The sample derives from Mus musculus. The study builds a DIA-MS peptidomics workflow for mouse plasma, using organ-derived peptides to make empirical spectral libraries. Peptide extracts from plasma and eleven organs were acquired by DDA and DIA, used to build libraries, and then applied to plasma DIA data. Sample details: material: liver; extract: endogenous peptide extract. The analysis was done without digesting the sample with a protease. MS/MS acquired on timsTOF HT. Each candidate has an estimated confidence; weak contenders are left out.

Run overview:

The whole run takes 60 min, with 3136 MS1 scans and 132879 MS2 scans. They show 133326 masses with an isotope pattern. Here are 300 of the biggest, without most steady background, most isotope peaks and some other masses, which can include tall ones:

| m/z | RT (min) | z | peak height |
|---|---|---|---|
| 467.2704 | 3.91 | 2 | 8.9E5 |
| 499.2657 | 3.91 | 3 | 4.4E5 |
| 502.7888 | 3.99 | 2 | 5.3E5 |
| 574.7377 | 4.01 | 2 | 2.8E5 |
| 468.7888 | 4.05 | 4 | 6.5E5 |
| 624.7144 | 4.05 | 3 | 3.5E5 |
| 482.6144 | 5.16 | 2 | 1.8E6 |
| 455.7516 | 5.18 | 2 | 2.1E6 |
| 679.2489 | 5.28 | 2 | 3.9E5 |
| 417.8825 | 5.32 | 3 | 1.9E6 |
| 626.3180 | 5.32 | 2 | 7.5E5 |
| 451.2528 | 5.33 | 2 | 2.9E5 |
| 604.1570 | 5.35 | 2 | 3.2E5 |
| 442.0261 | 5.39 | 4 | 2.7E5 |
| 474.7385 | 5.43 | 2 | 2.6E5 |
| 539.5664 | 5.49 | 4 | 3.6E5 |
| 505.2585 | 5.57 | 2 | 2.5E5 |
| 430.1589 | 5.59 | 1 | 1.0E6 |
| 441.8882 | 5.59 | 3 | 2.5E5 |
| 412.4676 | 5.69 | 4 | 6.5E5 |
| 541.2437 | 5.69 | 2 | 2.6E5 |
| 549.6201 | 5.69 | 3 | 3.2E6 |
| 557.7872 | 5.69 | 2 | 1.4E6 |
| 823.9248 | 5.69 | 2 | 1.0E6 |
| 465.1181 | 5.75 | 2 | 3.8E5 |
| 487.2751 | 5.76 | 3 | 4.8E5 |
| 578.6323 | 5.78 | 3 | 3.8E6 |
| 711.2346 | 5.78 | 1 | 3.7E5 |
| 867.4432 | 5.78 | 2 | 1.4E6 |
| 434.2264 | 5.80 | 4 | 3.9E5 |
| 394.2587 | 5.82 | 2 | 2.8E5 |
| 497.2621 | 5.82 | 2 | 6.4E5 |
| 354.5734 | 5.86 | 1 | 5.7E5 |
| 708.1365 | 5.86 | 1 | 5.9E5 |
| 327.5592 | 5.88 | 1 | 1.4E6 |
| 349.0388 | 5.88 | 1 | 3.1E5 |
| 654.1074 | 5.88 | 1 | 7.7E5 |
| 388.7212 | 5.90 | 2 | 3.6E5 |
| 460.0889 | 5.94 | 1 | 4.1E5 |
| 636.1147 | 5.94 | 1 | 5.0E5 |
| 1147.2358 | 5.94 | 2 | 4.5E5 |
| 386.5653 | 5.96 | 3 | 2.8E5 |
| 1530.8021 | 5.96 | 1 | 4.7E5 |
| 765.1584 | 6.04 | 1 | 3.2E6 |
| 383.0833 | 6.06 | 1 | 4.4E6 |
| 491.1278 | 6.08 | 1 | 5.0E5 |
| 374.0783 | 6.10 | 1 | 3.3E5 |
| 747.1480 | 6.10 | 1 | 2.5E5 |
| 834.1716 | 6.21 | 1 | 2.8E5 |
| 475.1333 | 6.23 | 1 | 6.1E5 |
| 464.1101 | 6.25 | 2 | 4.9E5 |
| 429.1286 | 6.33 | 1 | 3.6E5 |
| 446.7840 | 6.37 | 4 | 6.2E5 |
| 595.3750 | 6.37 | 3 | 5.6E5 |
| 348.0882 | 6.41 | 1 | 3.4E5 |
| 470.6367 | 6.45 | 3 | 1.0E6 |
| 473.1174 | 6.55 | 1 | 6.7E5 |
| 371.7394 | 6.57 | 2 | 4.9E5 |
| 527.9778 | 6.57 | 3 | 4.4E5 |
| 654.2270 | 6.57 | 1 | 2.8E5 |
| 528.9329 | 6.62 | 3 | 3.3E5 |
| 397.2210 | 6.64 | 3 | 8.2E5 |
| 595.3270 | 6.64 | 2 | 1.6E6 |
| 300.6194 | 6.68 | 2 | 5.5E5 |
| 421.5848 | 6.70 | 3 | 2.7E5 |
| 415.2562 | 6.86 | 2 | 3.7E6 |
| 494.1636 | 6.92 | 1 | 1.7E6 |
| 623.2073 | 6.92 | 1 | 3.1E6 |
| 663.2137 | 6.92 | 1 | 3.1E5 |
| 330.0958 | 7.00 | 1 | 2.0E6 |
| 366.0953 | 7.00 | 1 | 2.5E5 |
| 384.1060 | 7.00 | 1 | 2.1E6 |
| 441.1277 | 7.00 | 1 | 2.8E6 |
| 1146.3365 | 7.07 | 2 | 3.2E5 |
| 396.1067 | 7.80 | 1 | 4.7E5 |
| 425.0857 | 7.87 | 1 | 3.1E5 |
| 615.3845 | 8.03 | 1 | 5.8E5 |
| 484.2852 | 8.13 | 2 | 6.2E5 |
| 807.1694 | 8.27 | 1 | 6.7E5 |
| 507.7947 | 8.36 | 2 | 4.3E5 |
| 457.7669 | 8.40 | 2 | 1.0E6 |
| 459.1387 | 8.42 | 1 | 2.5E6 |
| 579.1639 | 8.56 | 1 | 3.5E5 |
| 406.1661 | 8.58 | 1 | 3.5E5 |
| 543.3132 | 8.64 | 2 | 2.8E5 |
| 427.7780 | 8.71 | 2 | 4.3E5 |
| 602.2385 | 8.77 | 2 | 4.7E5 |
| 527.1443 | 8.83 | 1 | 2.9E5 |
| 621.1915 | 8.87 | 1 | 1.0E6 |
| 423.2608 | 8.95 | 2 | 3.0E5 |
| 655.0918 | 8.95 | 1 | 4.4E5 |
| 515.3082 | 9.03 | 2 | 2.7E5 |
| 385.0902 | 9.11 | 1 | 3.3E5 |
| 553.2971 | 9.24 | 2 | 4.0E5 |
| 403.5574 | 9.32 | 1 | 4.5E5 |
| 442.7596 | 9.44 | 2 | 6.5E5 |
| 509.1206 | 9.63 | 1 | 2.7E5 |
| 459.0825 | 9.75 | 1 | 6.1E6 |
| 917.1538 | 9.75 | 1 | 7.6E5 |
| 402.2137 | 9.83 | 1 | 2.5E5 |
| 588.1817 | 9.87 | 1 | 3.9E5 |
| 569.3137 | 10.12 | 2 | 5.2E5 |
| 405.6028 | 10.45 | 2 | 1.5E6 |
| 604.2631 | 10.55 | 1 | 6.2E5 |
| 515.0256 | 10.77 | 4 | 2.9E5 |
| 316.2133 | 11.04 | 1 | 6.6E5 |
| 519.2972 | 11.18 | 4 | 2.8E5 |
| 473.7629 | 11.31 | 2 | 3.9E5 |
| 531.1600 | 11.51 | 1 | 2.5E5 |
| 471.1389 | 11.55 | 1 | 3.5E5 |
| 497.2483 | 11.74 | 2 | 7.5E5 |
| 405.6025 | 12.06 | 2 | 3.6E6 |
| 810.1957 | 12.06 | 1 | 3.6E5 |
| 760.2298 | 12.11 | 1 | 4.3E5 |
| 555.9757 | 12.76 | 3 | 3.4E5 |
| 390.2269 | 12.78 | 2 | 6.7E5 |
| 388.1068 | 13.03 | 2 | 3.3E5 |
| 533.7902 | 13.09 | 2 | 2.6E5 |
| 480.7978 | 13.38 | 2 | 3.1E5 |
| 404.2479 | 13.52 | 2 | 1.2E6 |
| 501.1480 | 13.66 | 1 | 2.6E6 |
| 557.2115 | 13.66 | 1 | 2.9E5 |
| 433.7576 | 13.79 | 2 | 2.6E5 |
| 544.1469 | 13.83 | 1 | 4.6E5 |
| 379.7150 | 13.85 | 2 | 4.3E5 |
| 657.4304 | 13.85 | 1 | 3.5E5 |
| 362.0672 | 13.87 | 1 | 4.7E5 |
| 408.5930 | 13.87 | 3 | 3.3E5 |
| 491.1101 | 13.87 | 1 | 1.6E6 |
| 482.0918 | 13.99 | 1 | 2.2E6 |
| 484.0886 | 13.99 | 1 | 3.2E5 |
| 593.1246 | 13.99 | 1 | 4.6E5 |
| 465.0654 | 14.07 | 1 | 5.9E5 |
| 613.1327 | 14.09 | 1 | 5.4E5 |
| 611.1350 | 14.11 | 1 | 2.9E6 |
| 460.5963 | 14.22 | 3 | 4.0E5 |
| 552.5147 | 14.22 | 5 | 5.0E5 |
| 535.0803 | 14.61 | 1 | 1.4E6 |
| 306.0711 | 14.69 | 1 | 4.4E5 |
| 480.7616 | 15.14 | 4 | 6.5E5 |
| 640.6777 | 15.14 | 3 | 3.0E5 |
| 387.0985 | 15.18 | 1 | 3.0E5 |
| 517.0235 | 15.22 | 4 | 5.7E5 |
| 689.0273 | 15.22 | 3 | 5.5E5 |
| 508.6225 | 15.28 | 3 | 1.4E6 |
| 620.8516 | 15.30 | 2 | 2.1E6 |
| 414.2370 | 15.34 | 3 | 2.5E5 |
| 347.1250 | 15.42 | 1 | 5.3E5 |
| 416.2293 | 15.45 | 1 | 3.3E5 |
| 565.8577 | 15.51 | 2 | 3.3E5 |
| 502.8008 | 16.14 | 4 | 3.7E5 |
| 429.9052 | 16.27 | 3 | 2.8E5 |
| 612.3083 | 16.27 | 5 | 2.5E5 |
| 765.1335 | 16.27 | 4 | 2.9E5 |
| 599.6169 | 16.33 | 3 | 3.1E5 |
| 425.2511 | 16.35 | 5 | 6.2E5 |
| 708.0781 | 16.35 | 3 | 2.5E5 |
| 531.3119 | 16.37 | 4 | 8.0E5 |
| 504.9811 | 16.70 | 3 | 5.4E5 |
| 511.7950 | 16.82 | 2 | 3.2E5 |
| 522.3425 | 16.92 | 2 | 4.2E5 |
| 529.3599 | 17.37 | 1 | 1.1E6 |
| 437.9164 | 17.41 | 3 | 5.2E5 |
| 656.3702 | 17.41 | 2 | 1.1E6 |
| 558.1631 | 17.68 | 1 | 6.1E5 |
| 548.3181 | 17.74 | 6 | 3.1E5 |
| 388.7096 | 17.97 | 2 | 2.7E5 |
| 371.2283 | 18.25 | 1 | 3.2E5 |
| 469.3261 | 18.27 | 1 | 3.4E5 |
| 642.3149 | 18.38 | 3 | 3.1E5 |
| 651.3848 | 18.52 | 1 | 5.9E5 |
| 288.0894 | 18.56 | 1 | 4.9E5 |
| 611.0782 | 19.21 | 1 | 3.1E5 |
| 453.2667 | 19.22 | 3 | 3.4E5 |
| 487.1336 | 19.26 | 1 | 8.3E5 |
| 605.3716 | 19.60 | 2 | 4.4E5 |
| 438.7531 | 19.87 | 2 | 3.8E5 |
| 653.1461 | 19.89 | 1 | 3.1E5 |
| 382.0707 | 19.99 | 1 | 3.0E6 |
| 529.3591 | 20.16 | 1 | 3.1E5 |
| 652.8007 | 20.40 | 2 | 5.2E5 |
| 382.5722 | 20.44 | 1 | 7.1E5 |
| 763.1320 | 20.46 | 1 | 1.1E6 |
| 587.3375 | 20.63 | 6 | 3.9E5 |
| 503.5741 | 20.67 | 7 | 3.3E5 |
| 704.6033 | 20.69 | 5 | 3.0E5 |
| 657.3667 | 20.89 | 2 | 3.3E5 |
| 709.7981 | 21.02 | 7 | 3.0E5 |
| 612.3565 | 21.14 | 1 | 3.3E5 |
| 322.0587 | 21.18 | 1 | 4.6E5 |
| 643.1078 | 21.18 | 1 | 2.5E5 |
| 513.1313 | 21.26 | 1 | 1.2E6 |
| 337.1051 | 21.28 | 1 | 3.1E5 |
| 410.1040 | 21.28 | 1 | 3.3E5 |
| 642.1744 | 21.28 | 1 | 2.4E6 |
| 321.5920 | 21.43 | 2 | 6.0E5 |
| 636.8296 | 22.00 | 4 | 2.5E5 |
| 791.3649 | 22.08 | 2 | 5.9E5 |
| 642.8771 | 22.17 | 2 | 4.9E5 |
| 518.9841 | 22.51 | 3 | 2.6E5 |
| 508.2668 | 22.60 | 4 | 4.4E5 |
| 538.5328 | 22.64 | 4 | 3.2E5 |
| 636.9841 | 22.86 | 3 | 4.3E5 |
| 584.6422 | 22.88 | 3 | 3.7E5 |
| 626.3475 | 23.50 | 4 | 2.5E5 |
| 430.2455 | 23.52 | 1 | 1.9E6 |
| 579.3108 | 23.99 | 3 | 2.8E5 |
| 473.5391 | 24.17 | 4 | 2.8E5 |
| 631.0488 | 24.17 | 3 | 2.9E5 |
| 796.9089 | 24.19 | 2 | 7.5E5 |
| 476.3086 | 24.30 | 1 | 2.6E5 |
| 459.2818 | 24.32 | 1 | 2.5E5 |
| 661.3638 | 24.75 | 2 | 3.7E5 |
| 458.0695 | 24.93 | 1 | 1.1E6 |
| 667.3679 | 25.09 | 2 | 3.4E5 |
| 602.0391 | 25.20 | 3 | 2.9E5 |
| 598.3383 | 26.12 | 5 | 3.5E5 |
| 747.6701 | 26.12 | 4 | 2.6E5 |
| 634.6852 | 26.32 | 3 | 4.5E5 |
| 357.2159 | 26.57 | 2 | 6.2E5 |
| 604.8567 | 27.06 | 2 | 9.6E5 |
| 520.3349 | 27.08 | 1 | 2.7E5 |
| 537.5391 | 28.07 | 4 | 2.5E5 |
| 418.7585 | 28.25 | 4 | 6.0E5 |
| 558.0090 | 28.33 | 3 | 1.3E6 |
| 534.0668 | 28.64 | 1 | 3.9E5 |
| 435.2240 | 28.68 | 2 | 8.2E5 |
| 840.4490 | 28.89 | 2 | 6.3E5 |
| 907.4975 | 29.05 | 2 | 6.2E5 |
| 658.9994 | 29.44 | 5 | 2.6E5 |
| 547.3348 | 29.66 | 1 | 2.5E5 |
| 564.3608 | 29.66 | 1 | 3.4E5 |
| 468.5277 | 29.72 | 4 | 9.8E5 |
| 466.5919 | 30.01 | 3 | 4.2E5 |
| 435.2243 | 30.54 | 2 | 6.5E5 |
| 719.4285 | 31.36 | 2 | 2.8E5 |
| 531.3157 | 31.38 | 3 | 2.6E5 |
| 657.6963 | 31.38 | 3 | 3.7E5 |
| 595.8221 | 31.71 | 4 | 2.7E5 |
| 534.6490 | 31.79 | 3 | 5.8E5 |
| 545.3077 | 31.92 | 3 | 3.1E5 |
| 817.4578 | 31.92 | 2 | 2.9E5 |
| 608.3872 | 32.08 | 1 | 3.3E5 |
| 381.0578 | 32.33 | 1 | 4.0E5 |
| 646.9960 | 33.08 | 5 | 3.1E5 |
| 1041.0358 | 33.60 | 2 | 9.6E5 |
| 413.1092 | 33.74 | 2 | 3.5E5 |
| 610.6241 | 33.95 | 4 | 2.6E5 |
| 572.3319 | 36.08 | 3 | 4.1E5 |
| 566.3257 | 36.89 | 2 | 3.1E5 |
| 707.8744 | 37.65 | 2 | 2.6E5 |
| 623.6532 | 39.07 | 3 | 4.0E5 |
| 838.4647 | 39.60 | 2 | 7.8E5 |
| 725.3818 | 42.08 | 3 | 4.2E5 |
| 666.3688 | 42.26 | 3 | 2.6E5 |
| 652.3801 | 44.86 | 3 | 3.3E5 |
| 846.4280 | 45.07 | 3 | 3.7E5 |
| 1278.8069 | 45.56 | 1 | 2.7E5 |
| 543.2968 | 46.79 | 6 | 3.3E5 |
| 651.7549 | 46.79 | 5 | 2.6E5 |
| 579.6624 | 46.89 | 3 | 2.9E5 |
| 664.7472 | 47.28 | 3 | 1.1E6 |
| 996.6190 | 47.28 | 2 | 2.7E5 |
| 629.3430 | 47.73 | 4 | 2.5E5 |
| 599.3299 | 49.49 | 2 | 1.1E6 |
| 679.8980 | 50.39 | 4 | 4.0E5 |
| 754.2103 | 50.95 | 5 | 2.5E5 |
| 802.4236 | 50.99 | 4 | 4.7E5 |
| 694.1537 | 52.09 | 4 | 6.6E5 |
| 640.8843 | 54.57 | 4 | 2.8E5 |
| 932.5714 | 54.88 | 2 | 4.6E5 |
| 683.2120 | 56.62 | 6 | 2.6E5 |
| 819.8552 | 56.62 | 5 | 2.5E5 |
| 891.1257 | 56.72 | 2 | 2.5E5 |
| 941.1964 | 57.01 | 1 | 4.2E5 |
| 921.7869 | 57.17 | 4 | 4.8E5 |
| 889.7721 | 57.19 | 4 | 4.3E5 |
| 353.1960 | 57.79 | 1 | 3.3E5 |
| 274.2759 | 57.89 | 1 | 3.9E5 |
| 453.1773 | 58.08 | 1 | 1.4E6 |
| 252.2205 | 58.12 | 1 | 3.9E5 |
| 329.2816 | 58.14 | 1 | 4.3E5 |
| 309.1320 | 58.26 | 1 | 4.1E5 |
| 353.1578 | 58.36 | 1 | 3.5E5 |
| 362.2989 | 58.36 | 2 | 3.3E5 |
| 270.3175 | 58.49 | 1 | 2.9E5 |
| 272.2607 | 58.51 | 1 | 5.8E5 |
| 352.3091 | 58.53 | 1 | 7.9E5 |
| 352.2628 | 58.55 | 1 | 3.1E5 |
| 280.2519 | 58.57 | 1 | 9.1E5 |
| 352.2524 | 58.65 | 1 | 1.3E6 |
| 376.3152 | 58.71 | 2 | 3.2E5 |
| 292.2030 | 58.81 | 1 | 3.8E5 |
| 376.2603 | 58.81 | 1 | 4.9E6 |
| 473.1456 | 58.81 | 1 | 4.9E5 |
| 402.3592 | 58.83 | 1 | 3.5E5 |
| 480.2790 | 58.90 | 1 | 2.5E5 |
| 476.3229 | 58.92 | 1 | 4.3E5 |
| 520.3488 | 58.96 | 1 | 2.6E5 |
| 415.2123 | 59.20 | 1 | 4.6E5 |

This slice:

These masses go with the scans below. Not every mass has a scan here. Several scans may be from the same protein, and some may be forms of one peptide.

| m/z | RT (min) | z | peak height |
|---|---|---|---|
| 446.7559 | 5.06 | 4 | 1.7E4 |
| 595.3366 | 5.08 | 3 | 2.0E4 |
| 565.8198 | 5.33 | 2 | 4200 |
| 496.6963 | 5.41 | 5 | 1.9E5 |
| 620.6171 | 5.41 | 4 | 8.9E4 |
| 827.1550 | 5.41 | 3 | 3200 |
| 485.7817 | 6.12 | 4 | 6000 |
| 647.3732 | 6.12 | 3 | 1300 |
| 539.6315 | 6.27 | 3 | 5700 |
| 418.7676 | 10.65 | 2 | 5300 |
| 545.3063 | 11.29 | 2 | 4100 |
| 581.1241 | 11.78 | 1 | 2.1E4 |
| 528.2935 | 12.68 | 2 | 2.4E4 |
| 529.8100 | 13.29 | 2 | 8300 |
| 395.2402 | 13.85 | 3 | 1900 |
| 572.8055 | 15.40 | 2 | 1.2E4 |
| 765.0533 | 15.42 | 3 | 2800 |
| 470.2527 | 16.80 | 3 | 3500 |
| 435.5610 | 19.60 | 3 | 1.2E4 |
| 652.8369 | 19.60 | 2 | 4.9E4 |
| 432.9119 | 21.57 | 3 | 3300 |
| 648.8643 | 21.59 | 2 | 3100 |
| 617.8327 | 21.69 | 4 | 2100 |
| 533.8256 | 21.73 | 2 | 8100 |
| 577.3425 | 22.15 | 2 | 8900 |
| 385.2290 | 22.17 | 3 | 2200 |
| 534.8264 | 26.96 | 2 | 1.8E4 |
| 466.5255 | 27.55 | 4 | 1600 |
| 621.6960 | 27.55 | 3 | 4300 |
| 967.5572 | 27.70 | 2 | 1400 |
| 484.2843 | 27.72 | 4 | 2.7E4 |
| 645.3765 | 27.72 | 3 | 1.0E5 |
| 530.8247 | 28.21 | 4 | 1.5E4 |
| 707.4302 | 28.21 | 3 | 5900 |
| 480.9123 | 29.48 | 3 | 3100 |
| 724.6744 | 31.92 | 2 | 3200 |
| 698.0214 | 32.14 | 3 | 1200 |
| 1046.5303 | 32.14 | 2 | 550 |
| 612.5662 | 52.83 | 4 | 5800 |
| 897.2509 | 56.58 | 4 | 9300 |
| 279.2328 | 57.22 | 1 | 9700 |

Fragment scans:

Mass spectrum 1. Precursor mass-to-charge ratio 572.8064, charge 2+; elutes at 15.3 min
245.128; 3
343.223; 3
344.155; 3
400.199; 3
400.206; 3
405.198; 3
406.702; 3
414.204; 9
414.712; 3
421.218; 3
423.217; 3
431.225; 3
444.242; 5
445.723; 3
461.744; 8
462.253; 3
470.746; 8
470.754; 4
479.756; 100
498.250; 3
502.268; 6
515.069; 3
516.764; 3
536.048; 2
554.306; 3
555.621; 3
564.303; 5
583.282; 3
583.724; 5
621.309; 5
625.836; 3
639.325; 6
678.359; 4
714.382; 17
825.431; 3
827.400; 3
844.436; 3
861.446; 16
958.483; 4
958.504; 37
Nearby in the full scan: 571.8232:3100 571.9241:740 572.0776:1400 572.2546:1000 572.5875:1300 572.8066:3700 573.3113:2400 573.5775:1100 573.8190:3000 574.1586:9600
Assignment: SVPFEKHSTL
Match confidence: 0.90
Interpreted peaks: y6 714.382, y7 861.446, y8 958.504, y8++ 479.756, b7 825.431, y8-H2O++ 470.746, b9-H2O++ 498.250, int PF 245.128, int PFEK 502.268, int PFEKH 639.325

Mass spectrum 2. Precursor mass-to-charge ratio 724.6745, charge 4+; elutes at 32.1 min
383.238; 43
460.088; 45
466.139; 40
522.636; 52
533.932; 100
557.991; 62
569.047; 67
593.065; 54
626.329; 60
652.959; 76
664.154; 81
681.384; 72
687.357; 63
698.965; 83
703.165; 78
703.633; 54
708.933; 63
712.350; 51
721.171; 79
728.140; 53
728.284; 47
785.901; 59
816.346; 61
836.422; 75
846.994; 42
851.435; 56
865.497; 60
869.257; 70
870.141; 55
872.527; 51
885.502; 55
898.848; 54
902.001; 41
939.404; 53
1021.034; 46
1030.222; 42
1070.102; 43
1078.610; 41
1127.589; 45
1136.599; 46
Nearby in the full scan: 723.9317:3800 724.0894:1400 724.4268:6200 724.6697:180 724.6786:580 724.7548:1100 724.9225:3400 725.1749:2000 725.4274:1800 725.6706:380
Assignment: unassigned

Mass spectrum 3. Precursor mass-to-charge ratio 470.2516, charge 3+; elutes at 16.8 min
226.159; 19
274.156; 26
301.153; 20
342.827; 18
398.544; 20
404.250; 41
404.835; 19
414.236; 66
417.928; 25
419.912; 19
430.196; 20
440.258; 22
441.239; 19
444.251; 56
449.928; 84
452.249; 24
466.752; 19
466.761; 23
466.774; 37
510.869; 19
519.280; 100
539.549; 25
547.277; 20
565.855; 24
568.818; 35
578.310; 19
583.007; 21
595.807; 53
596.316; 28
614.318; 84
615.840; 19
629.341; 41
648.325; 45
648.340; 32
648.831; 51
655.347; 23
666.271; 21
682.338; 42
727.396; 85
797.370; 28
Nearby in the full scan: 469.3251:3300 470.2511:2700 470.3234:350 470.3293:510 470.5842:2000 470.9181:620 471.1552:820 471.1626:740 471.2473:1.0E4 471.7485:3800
Assignment: LPKSVSDYDGKLS
Match confidence: 0.99
Interpreted peaks: y4 404.250, y5 519.280, y6 682.338, y7 797.370, y12++ 648.325, b7 727.396, b11++ 595.807, int DGK 301.153, int DGKL 414.236, int PKSVSD 614.318, y12++ 13C 648.831

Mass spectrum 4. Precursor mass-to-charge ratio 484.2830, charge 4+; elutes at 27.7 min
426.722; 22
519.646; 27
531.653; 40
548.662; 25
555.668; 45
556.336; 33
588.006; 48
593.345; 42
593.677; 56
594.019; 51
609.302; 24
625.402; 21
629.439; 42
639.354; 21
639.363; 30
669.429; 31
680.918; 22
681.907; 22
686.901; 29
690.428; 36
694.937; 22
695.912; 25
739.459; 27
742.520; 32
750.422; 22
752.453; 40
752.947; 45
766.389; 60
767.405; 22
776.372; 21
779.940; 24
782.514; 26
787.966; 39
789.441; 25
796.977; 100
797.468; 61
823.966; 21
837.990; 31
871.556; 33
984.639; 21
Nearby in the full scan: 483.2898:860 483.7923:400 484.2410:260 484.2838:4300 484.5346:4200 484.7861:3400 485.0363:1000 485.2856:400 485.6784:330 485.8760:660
Assignment: GVNADVEKHLELGKKLLA
Match confidence: 0.90
Interpreted peaks: y6 629.439, y7 742.520, y8 871.556, y9 984.639, y11++ 625.402, y13++ 739.459, y14++ 796.977, y14+++ 531.653, y16+++ 593.345, y12-H2O++ 680.918, y14-H2O++ 787.966, y15-NH3++ 823.966, y16+++ 13C 593.677

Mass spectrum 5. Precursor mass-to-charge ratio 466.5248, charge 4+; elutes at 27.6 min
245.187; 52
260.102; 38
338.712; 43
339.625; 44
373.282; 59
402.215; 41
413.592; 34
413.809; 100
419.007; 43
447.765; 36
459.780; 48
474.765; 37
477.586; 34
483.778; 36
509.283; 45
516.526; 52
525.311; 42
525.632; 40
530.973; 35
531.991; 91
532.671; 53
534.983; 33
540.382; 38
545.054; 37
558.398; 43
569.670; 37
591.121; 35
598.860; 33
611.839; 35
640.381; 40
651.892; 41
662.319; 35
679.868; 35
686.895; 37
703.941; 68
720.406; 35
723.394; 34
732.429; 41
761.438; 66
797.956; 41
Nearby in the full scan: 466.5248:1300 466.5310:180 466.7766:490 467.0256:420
Compared with scan 4, this peptide measures about 71.03 Da lighter. Moved by the same mass, divided by the ion's charge: that scan's y6 to 558.398 (y5 here), y13++ to 703.941 (y12++ here), y16+++ to 569.670 (y15+++ here).
Assignment: GVNADVEKHLELGKKLL
Match confidence: 0.90
Interpreted peaks: y2 245.187, y3 373.282, y5 558.398, y12++ 703.941, y15+++ 569.670

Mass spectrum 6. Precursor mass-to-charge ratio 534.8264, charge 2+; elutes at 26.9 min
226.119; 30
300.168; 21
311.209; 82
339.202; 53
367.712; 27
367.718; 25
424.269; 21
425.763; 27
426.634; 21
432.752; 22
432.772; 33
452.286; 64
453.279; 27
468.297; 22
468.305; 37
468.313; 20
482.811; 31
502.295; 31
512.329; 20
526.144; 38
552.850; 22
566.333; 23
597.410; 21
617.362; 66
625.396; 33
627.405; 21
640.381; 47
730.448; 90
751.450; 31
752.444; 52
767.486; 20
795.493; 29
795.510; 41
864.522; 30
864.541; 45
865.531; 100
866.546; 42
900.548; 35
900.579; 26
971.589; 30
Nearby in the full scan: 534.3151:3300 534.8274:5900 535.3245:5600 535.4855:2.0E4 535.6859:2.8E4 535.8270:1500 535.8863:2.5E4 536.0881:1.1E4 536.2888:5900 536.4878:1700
Assignment: PAGILNGKLVS
Match confidence: 0.99
Interpreted peaks: y6 617.362, y7 730.448, y9 900.548, y10 971.589, b3 226.119, b4 339.202, b5 452.286, b6 566.333, b8 751.450, b9 864.522, b9++ 432.772, b8-NH3++ 367.712, a4 311.209, int NGK 300.168

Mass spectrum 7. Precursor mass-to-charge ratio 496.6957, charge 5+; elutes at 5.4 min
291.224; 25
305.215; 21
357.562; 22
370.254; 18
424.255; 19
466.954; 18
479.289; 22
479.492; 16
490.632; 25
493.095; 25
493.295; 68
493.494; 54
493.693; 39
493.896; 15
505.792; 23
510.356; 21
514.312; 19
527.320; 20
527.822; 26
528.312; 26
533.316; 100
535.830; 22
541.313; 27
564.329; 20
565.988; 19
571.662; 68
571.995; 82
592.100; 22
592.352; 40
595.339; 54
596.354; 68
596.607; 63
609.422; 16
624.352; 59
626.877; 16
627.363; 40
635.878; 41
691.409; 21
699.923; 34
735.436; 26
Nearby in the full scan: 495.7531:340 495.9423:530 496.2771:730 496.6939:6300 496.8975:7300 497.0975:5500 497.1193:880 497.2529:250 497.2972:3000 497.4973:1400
Assignment: PKRKVSADGAAKAEPKRRSARLS
Match confidence: 0.90
Interpreted peaks: y9++ 535.830, y9+++ 357.562, y11++ 635.878, y11+++ 424.255, y12++ 699.923, y12+++ 466.954, y13++ 735.436, y13+++ 490.632, y14+++ 514.312, y15+++ 533.316, y16+++ 571.662, y17+++ 595.339, y18+++ 624.352, b4 510.356, b5 609.422, b5++ 305.215, b10++ 505.792, b11++ 541.313, y9-NH3++ 527.320, y11-H2O++ 626.877, y11-NH3++ 627.363, y12-NH3++ 691.409, b12-H2O++ 596.354, parent-H2O^5 493.095, parent-NH3^5 493.295, parent-NH3^5 13C 493.494, parent-NH3^5 13C2 493.693, parent-NH3^5 13C3 493.896, y9-NH3++ 13C 527.822, y16+++ 13C 571.995

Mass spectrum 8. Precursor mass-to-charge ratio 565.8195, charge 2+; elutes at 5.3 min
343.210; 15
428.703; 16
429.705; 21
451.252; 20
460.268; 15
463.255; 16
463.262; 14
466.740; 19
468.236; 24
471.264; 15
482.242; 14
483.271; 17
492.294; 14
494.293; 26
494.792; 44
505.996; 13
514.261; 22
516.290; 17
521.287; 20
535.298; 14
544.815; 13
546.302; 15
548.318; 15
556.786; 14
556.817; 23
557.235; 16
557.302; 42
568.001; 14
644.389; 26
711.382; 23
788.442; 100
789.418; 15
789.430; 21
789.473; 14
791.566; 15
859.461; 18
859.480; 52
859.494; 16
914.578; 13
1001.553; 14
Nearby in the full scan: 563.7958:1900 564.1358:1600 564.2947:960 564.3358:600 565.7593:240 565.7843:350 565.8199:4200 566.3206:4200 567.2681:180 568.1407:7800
Assignment: [Acetyl]-TKAGSKGGNLR
Match confidence: 0.99
Interpreted peaks: y5 516.290, y6 644.389, y8 788.442, y9 859.480, y10++ 494.293, b8-H2O 711.382, parent-H2O++ 556.817, parent-NH3++ 557.302

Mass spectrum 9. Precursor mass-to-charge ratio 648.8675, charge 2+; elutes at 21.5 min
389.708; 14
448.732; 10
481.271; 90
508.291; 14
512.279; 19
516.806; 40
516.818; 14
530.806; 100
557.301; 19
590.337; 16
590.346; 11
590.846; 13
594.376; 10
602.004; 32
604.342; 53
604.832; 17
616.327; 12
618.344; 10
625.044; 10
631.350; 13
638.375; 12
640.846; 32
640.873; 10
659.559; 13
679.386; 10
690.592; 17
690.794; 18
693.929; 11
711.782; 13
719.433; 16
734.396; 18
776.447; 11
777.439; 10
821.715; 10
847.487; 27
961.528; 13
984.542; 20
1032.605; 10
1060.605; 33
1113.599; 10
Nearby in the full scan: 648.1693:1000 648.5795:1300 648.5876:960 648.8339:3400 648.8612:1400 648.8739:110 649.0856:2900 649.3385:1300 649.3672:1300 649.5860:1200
Assignment: ALGAHLRQNVFA
Match confidence: 0.99
Interpreted peaks: y6 734.396, y8 984.542, b7 719.433, b8 847.487, b9 961.528, b9++ 481.271, b10 1060.605, b10++ 530.806, b11++ 604.342, y11-NH3++ 604.832, a10 1032.605

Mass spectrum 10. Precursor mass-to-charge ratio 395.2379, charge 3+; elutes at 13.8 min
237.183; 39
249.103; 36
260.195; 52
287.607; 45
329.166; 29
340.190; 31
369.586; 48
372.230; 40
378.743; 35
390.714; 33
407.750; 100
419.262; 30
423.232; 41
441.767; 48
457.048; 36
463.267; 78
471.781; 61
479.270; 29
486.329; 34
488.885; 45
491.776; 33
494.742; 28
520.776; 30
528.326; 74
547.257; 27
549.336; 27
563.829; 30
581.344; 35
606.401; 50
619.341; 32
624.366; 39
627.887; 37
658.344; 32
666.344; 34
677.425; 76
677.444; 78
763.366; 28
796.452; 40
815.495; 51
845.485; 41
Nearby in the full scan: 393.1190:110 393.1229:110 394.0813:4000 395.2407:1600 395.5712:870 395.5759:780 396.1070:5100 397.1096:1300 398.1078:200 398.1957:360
Assignment: GALQHAKAFLK
Match confidence: 0.99
Interpreted peaks: y2 260.195, y5 606.401, y6 677.425, y7++ 407.750, y8++ 471.781, y9++ 528.326, y8-NH3++ 463.267

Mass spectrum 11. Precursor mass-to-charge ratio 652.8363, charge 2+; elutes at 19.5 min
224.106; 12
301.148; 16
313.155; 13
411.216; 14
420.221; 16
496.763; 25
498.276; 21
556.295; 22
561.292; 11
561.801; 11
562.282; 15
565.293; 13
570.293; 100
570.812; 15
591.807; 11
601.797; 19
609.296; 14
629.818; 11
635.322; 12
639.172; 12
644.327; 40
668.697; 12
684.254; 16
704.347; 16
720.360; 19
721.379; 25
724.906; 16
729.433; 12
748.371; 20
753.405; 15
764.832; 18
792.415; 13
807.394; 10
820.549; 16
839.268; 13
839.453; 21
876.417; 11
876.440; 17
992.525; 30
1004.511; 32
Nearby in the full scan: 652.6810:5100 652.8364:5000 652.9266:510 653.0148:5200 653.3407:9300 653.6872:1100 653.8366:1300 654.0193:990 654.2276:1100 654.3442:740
Assignment: NSVKQYSGKFF
Match confidence: 0.90
Interpreted peaks: y2 313.155, y4 498.276, y6 748.371, y7 876.417, y8 1004.511, b3 301.148, b6 720.360, b7 807.394, b9 992.525, b9++ 496.763, b10++ 570.293, b10-H2O++ 561.292, parent-NH3++ 644.327, int KQY 420.221

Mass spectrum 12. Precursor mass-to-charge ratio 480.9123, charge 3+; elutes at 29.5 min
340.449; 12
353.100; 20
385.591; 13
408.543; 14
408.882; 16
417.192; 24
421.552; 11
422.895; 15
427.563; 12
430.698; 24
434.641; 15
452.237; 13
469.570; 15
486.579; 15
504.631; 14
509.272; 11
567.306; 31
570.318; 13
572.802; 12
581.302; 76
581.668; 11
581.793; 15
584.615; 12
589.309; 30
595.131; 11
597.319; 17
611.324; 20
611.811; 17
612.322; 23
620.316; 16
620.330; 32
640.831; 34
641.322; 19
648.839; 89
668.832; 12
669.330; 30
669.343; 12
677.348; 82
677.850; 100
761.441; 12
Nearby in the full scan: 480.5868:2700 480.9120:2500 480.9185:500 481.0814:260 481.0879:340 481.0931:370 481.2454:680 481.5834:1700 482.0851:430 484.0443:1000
Assignment: SGGPFRFKFHFN
Match confidence: 0.90
Interpreted peaks: y3 417.192, y9++ 620.330, y10++ 648.839, y11++ 677.348, b10++ 581.302, y9-NH3++ 611.811, y11-NH3++ 668.832, b10-NH3++ 572.802, y11++ 13C 677.850

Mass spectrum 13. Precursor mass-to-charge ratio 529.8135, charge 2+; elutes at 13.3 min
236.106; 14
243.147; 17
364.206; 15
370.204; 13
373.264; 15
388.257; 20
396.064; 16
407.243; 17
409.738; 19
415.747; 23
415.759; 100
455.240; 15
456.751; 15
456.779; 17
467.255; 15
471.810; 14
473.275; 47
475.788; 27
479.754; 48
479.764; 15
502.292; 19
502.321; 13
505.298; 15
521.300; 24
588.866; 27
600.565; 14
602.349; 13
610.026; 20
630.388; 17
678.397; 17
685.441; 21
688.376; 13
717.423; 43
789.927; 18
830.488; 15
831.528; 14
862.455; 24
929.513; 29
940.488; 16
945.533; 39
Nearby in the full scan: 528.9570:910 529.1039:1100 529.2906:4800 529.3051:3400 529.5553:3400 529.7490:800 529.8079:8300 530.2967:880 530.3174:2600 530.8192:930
Assignment: LDLSKNKLQ
Match confidence: 0.99
Interpreted peaks: y3 388.257, y4 502.292, y5 630.388, y6 717.423, y7++ 415.759, y8 945.533, y8++ 473.275, b8++ 456.779, y7-NH3++ 407.243, parent-NH3++ 521.300

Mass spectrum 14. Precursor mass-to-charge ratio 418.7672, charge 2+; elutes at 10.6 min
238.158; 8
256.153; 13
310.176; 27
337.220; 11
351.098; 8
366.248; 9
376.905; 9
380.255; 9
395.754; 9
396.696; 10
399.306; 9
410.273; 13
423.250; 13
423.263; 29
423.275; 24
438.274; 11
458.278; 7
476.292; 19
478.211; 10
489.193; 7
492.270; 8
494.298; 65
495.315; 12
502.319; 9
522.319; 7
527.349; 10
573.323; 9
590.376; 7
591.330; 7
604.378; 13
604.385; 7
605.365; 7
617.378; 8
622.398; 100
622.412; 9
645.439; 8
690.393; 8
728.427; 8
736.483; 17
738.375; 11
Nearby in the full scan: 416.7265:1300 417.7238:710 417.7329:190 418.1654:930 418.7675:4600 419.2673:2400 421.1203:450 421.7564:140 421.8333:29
Assignment: TLKALYK
Match confidence: 0.80
Runners-up: something else (0.20)
Interpreted peaks: y2 310.176, y3 423.263, y4 494.298, y5 622.398, b5 527.349, y5-NH3 605.365

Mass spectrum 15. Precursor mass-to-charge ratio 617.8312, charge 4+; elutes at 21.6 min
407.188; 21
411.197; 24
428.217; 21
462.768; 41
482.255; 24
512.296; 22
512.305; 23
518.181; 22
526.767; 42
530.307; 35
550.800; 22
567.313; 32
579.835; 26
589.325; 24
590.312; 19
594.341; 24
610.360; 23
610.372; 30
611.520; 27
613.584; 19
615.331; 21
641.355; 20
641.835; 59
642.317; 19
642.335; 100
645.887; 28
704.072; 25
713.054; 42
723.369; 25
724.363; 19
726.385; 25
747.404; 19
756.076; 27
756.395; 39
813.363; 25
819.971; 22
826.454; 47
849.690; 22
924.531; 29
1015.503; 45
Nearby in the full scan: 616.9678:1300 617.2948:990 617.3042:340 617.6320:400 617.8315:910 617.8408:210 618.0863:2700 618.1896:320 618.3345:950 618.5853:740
Assignment: TNPRVEKVVYPGLPSHPQHELA
Match confidence: 0.90
Interpreted peaks: y9 1015.503, y12++ 641.835, y13++ 723.369, b8 924.531, b8++ 462.768, b9++ 512.305, b19+++ 713.054, parent-NH3++++ 613.584, int PRVEK 610.372

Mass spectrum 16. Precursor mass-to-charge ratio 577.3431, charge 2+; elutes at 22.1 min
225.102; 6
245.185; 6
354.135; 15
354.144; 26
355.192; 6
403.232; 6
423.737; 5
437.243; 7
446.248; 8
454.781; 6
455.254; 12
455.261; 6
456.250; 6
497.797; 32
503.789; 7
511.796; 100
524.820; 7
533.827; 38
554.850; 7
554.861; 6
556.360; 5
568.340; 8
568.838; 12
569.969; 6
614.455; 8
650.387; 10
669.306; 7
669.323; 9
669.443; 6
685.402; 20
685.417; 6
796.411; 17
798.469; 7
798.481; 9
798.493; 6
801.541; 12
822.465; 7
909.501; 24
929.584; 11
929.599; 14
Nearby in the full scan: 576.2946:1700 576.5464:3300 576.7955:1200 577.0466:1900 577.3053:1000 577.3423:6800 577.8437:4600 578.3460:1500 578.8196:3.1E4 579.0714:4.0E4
Assignment: SHEWKKLIL
Match confidence: 0.99
Interpreted peaks: y2 245.185, y5 614.455, y7 929.584, y8++ 533.827, b2 225.102, b3 354.144, b6 796.411, b7 909.501, b7++ 455.254, b8++ 511.796, y8-H2O++ 524.820, b7-H2O++ 446.248, parent-H2O++ 568.340, parent-NH3++ 568.838, int WKKL 556.360

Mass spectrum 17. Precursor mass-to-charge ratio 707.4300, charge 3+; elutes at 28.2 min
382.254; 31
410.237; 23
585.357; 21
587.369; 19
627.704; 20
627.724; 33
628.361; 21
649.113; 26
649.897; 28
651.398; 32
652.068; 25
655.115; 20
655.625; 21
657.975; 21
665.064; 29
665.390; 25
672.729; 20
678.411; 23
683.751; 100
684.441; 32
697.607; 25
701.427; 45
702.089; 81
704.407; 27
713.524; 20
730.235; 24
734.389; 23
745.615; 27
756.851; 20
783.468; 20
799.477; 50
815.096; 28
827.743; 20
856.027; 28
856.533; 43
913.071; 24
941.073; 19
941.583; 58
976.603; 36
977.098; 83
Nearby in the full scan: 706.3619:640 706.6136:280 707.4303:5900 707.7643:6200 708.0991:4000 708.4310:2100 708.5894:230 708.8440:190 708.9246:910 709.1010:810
Assignment: APAGILNGKLVSAQIRDRLK
Match confidence: 0.90
Interpreted peaks: y11++ 649.897, y14++ 799.477, y15++ 856.027, y17++ 941.073, y18++ 976.603, y18+++ 651.398, y19+++ 683.751, b5 410.237, y6-NH3 783.468, parent-H2O+++ 701.427, y15++ 13C 856.533, y18++ 13C 977.098

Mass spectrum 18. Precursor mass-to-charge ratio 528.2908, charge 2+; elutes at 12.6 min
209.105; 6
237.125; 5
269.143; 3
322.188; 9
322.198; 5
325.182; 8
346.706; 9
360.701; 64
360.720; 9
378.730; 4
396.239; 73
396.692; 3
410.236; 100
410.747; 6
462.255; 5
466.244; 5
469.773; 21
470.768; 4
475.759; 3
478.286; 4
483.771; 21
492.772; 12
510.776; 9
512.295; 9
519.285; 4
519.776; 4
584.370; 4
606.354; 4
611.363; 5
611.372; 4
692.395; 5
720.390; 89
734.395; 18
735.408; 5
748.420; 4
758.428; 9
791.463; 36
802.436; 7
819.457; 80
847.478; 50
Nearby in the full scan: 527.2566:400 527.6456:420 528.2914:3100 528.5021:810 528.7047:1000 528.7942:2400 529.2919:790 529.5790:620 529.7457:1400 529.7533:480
Against scan 9, the neutral mass is about 241.15 Da lighter. Shared peaks include that scan's y6. Shifted by that mass, divided by the ion's charge: that scan's b7 to 478.286 (b4 here), b9 to 720.390 (b6 here), b9++ to 360.701 (b6++ here), b10 to 819.457 (b7 here), b10++ to 410.236 (b7++ here).
Assignment: AHLRQNVFA
Match confidence: 0.99
Interpreted peaks: y2 237.125, y6 734.395, y7 847.478, y8++ 492.772, b2 209.105, b3 322.188, b4 478.286, b5 606.354, b6 720.390, b6++ 360.701, b7 819.457, b7++ 410.236, b8++ 483.771, b7-NH3 802.436, a6 692.395, a7 791.463, parent-H2O++ 519.285, parent-NH3++ 519.776, int LRQN 512.295

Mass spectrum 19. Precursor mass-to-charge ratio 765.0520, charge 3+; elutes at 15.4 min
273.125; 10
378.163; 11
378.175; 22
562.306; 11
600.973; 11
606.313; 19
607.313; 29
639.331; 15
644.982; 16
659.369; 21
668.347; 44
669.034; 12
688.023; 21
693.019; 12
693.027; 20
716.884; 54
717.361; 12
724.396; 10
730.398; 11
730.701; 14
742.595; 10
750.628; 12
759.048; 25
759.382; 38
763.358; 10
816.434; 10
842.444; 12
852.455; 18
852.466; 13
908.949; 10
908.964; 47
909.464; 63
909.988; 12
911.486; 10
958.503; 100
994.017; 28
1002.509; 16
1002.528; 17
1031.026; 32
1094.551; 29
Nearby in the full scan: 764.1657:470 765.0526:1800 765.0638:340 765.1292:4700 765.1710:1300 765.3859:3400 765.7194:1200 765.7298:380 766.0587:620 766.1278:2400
Assignment: LYIKRAQTGSAGADPTADVSGQS
Match confidence: 0.60
Runners-up: something else (0.40)
Interpreted peaks: y4 378.163, b13++ 659.369, b14++ 716.884, b18++ 908.964, b19++ 958.503, b22++ 1094.551, b17-H2O++ 842.444, parent-H2O+++ 759.048, parent-NH3+++ 759.382, b18++ 13C 909.464

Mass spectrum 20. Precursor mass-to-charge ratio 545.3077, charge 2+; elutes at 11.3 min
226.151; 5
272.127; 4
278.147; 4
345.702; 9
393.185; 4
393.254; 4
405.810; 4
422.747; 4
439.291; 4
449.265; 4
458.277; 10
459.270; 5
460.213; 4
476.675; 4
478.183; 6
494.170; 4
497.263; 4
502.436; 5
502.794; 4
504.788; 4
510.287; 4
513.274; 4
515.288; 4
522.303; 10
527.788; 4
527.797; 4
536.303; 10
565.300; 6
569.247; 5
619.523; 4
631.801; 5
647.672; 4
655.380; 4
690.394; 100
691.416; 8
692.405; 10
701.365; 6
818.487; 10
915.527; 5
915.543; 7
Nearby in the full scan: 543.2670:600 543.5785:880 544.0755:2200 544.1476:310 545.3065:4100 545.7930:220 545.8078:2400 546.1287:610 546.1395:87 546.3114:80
Assignment: SSPKPALRYA
Match confidence: 0.99
Interpreted peaks: y4 522.303, y6 690.394, y6++ 345.702, y7 818.487, y8 915.543, y8++ 458.277, b3 272.127, b5 497.263, parent-H2O++ 536.303

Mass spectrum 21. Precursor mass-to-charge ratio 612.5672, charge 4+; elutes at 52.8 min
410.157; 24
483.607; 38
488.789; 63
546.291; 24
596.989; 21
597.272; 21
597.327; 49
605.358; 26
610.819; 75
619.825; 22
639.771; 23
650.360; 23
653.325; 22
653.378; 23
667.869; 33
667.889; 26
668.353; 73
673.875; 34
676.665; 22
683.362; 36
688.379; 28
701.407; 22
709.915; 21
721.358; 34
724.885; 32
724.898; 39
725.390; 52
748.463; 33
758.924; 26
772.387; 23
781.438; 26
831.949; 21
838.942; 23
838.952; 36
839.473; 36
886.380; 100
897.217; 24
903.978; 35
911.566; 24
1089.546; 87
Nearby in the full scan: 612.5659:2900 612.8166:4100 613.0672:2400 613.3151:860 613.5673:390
Assignment: VGLEDEQDLLEDLDRALKAAHP
Match confidence: 0.60
Runners-up: something else (0.40)
Interpreted peaks: y12++ 668.353, y13++ 724.898, y14++ 781.438, y15++ 838.952, y19++ 1089.546, b8 886.380

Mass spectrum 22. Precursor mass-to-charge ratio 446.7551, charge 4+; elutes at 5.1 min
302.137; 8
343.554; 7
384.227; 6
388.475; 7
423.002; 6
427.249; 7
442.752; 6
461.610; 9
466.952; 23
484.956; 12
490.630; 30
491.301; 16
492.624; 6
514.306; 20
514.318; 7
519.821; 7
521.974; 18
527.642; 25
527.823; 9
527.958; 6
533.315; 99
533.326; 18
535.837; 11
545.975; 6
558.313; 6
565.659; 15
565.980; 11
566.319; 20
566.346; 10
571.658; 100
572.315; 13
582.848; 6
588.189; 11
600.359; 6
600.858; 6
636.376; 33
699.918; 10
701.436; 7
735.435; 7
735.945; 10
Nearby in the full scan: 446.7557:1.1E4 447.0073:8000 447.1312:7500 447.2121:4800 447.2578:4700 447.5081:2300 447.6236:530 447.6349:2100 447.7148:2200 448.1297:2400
Against scan 7, this peptide measures about 695.45 Da lighter. Shared peaks include that scan's y9++, y12++, y12+++, y13++, y13+++, y14+++ and y16+++.
Assignment: ADGAAKAEPKRRSARLS
Match confidence: 0.90
Interpreted peaks: y5 533.315, y9++ 535.837, y10++ 600.359, y12++ 699.918, y12+++ 466.952, y13++ 735.435, y13+++ 490.630, y14+++ 514.306, y16+++ 571.658, y10++ 13C 600.858

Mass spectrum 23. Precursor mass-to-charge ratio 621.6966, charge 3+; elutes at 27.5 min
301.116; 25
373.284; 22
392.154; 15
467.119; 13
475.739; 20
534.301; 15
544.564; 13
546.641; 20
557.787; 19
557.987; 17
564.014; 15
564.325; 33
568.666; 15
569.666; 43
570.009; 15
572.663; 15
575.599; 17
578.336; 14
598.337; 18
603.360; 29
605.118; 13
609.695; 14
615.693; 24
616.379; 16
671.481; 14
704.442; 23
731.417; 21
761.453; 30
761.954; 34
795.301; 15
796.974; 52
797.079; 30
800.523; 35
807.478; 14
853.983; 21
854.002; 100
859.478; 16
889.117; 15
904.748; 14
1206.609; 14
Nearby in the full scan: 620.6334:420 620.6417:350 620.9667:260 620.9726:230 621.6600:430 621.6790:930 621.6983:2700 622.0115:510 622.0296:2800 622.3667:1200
Against scan 4, the neutral mass is about 71.03 Da lighter. Shifted by that mass, divided by the ion's charge: scan 4's y7 to 671.481 (y6 here), y8 to 800.523 (y7 here), y14++ to 761.453 (y13++ here), y16+++ to 569.666 (y15+++ here).
Assignment: GVNADVEKHLELGKKLL
Match confidence: 0.90
Interpreted peaks: y3 373.284, y6 671.481, y7 800.523, y13++ 761.453, y14++ 796.974, y15++ 854.002, y15+++ 569.666, b9++ 475.739, parent-H2O+++ 615.693, int NAD 301.116, y13++ 13C 761.954

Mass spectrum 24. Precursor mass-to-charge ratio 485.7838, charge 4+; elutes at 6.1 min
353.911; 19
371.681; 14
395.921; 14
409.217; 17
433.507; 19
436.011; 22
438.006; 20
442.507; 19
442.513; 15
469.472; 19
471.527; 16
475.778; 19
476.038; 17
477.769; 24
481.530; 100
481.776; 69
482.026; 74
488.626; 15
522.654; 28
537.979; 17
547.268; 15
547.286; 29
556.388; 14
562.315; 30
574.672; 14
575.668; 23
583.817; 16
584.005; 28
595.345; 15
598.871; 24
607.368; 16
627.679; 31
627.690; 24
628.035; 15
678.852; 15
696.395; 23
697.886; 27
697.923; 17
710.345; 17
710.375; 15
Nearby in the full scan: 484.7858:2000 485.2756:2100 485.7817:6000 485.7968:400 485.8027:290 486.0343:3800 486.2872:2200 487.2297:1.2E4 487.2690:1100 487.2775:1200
Assignment: RVHRLLRKGNYSERVG
Match confidence: 0.90
Interpreted peaks: y5 547.286, y6 710.345, y12++ 696.395, y14+++ 562.315, y15+++ 595.345, b8+++ 353.911, b10-NH3++ 607.368, parent-NH3++++ 481.530

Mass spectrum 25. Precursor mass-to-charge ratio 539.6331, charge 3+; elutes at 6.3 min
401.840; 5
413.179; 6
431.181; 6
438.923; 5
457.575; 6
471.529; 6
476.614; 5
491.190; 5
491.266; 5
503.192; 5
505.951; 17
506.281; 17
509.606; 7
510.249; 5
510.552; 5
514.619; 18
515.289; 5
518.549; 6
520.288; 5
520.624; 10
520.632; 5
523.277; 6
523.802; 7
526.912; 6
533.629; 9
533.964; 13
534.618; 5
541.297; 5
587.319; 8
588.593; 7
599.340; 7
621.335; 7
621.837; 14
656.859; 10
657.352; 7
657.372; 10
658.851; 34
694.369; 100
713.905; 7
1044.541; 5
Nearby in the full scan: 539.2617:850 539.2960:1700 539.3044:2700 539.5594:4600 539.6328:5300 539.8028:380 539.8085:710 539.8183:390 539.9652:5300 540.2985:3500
Assignment: TKAGSKGGNLRDKLDG
Match confidence: 0.90
Interpreted peaks: y10 1044.541, y13++ 658.851, y14++ 694.369, y15+++ 505.951, b13++ 657.372, b14++ 713.905, y12-H2O++ 621.335, y12-NH3++ 621.837, parent-H2O+++ 533.629, parent-NH3+++ 533.964, y15+++ 13C 506.281

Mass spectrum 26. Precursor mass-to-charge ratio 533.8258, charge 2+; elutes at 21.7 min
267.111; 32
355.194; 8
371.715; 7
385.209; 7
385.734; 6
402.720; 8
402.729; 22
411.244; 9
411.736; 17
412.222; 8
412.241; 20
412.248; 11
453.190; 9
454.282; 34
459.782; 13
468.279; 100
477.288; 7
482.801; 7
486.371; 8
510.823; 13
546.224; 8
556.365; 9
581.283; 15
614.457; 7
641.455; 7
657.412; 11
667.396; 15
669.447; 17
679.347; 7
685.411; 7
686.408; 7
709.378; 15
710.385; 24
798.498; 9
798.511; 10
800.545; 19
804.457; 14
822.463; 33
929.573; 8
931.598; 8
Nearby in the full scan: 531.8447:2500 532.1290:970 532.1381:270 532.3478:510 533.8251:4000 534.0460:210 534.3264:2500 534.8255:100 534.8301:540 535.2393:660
Against scan 16, this peptide measures about 87.03 Da lighter. Recurring here: that scan's y5 and y7. Shifted by that mass, divided by the ion's charge: that scan's b3 to 267.111 (b2 here), b6 to 709.378 (b5 here), b7 to 822.463 (b6 here), b7++ to 411.736 (b6++ here), b8++ to 468.279 (b7++ here).
Assignment: HEWKKLIL
Match confidence: 0.99
Interpreted peaks: y4 486.371, y5 614.457, y6 800.545, y7 929.573, b2 267.111, b3 453.190, b4 581.283, b5 709.378, b5++ 355.194, b6 822.463, b6++ 411.736, b7++ 468.279, b6-H2O 804.457, b6-H2O++ 402.729, int WKKL 556.365

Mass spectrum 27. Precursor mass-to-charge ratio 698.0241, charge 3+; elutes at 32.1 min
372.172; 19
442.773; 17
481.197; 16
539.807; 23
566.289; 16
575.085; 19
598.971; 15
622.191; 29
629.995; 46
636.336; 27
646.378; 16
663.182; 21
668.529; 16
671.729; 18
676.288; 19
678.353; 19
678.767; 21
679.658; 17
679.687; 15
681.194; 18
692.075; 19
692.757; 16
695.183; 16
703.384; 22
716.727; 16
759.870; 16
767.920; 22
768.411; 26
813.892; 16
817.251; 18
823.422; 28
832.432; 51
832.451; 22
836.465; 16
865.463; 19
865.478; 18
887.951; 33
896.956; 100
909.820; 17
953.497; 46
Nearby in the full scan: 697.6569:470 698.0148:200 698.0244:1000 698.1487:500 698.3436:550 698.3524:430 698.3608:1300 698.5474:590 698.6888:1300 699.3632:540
Assignment: DALEEEDNVLVLKKSNFE
Match confidence: 0.90
Interpreted peaks: y7 865.478, y12++ 703.384, y13++ 767.920, y14++ 832.432, y15++ 896.956, y16++ 953.497, y14-H2O++ 823.422, y15-H2O++ 887.951

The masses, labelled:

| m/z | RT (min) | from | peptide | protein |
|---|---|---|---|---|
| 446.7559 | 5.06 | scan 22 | ADGAAKAEPKRRSARLS | Hmgn1 |
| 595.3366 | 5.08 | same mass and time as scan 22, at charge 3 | ADGAAKAEPKRRSARLS | Hmgn1 |
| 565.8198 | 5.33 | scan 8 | [Acetyl]-TKAGSKGGNLR | Lrrc59 |
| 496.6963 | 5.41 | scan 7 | PKRKVSADGAAKAEPKRRSARLS | Hmgn1 |
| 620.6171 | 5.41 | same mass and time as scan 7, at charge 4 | PKRKVSADGAAKAEPKRRSARLS | Hmgn1 |
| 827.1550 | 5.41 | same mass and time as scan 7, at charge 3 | PKRKVSADGAAKAEPKRRSARLS | Hmgn1 |
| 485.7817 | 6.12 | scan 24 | RVHRLLRKGNYSERVG | H2ac4 (or a close relative) |
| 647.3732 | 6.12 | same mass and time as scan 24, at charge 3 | RVHRLLRKGNYSERVG | H2ac4 (or a close relative) |
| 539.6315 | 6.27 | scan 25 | TKAGSKGGNLRDKLDG | Lrrc59 |
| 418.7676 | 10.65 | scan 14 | TLKALYK (uncertain) | - |
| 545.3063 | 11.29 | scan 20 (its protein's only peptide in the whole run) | SSPKPALRYA | Copg2 (rests on one peptide) |
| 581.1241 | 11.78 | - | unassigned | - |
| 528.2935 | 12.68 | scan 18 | AHLRQNVFA | Mthfd1 |
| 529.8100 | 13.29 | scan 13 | LDLSKNKLQ | Lrrc59 |
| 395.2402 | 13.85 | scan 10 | GALQHAKAFLK | Cth |
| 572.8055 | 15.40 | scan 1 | SVPFEKHSTL | - |
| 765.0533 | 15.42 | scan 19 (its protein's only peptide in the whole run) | LYIKRAQTGSAGADPTADVSGQS (uncertain) | Clasp2, if the peptide is right (rests on one peptide) |
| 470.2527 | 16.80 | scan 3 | LPKSVSDYDGKLS | P4hb |
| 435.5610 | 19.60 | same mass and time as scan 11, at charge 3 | NSVKQYSGKFF | Hnrnpk |
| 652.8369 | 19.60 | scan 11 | NSVKQYSGKFF | Hnrnpk |
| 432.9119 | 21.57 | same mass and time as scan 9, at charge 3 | ALGAHLRQNVFA | Mthfd1 |
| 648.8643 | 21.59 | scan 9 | ALGAHLRQNVFA | Mthfd1 |
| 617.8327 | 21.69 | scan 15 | TNPRVEKVVYPGLPSHPQHELA | Cth |
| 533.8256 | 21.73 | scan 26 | HEWKKLIL | Rnaset2b |
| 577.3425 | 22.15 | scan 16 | SHEWKKLIL | Rnaset2b |
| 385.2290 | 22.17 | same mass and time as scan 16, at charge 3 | SHEWKKLIL | Rnaset2b |
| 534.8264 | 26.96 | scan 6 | PAGILNGKLVS | Mthfd1 |
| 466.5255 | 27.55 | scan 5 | GVNADVEKHLELGKKLL | Dnajc3 |
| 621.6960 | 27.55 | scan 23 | GVNADVEKHLELGKKLL | Dnajc3 |
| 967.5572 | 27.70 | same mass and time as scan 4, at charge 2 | GVNADVEKHLELGKKLLA | Dnajc3 |
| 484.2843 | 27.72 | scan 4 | GVNADVEKHLELGKKLLA | Dnajc3 |
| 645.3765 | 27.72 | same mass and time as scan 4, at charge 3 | GVNADVEKHLELGKKLLA | Dnajc3 |
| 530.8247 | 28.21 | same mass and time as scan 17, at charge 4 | APAGILNGKLVSAQIRDRLK | Mthfd1 |
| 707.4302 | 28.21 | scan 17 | APAGILNGKLVSAQIRDRLK | Mthfd1 |
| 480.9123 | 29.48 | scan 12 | SGGPFRFKFHFN | Dnajc3 |
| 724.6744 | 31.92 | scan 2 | unassigned | - |
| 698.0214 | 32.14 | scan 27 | DALEEEDNVLVLKKSNFE | P4hb |
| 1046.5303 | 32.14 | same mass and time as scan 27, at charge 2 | DALEEEDNVLVLKKSNFE | P4hb |
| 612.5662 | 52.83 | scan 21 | VGLEDEQDLLEDLDRALKAAHP (uncertain) | Cth, if the peptide is right |
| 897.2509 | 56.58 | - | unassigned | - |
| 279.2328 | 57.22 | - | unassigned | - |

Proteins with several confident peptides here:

- Scans 3 and 27: 2 peptides of Protein disulfide-isomerase (P4hb, P09103). These scans cover residues 20-37 and 263-275 of its 509 residues.
- Scans 4, 5, 12 and 23: 3 peptides of DnaJ homolog subfamily C member 3 (Dnajc3, Q91YW3). These scans cover residues 32-49 and 493-504 of its 504 residues.
- Scans 6, 9, 17 and 18: 4 peptides of C-1-tetrahydrofolate synthase, cytoplasmic (Mthfd1, Q922D8). These scans cover residues 2-21 and 396-407 of its 935 residues.
- Scans 7 and 22: 2 peptides of Non-histone chromosomal protein HMG-14 (Hmgn1, P18608). These scans cover residues 2-24 of its 96 residues.
- Scans 8, 13 and 25: 3 peptides of Leucine-rich repeat-containing protein 59 (Lrrc59, Q922Q8). These scans cover residues 2-17 and 67-75 of its 307 residues.
- Scans 10 and 15: 2 peptides of Cystathionine gamma-lyase (Cth, Q8VCN5). These scans cover residues 281-302 and 319-329 of its 398 residues. Scan 21 may belong here too.
- Scans 16 and 26: 2 peptides of Ribonuclease T2-B (Rnaset2b, C0HKG6). These scans cover residues 36-44 of its 259 residues.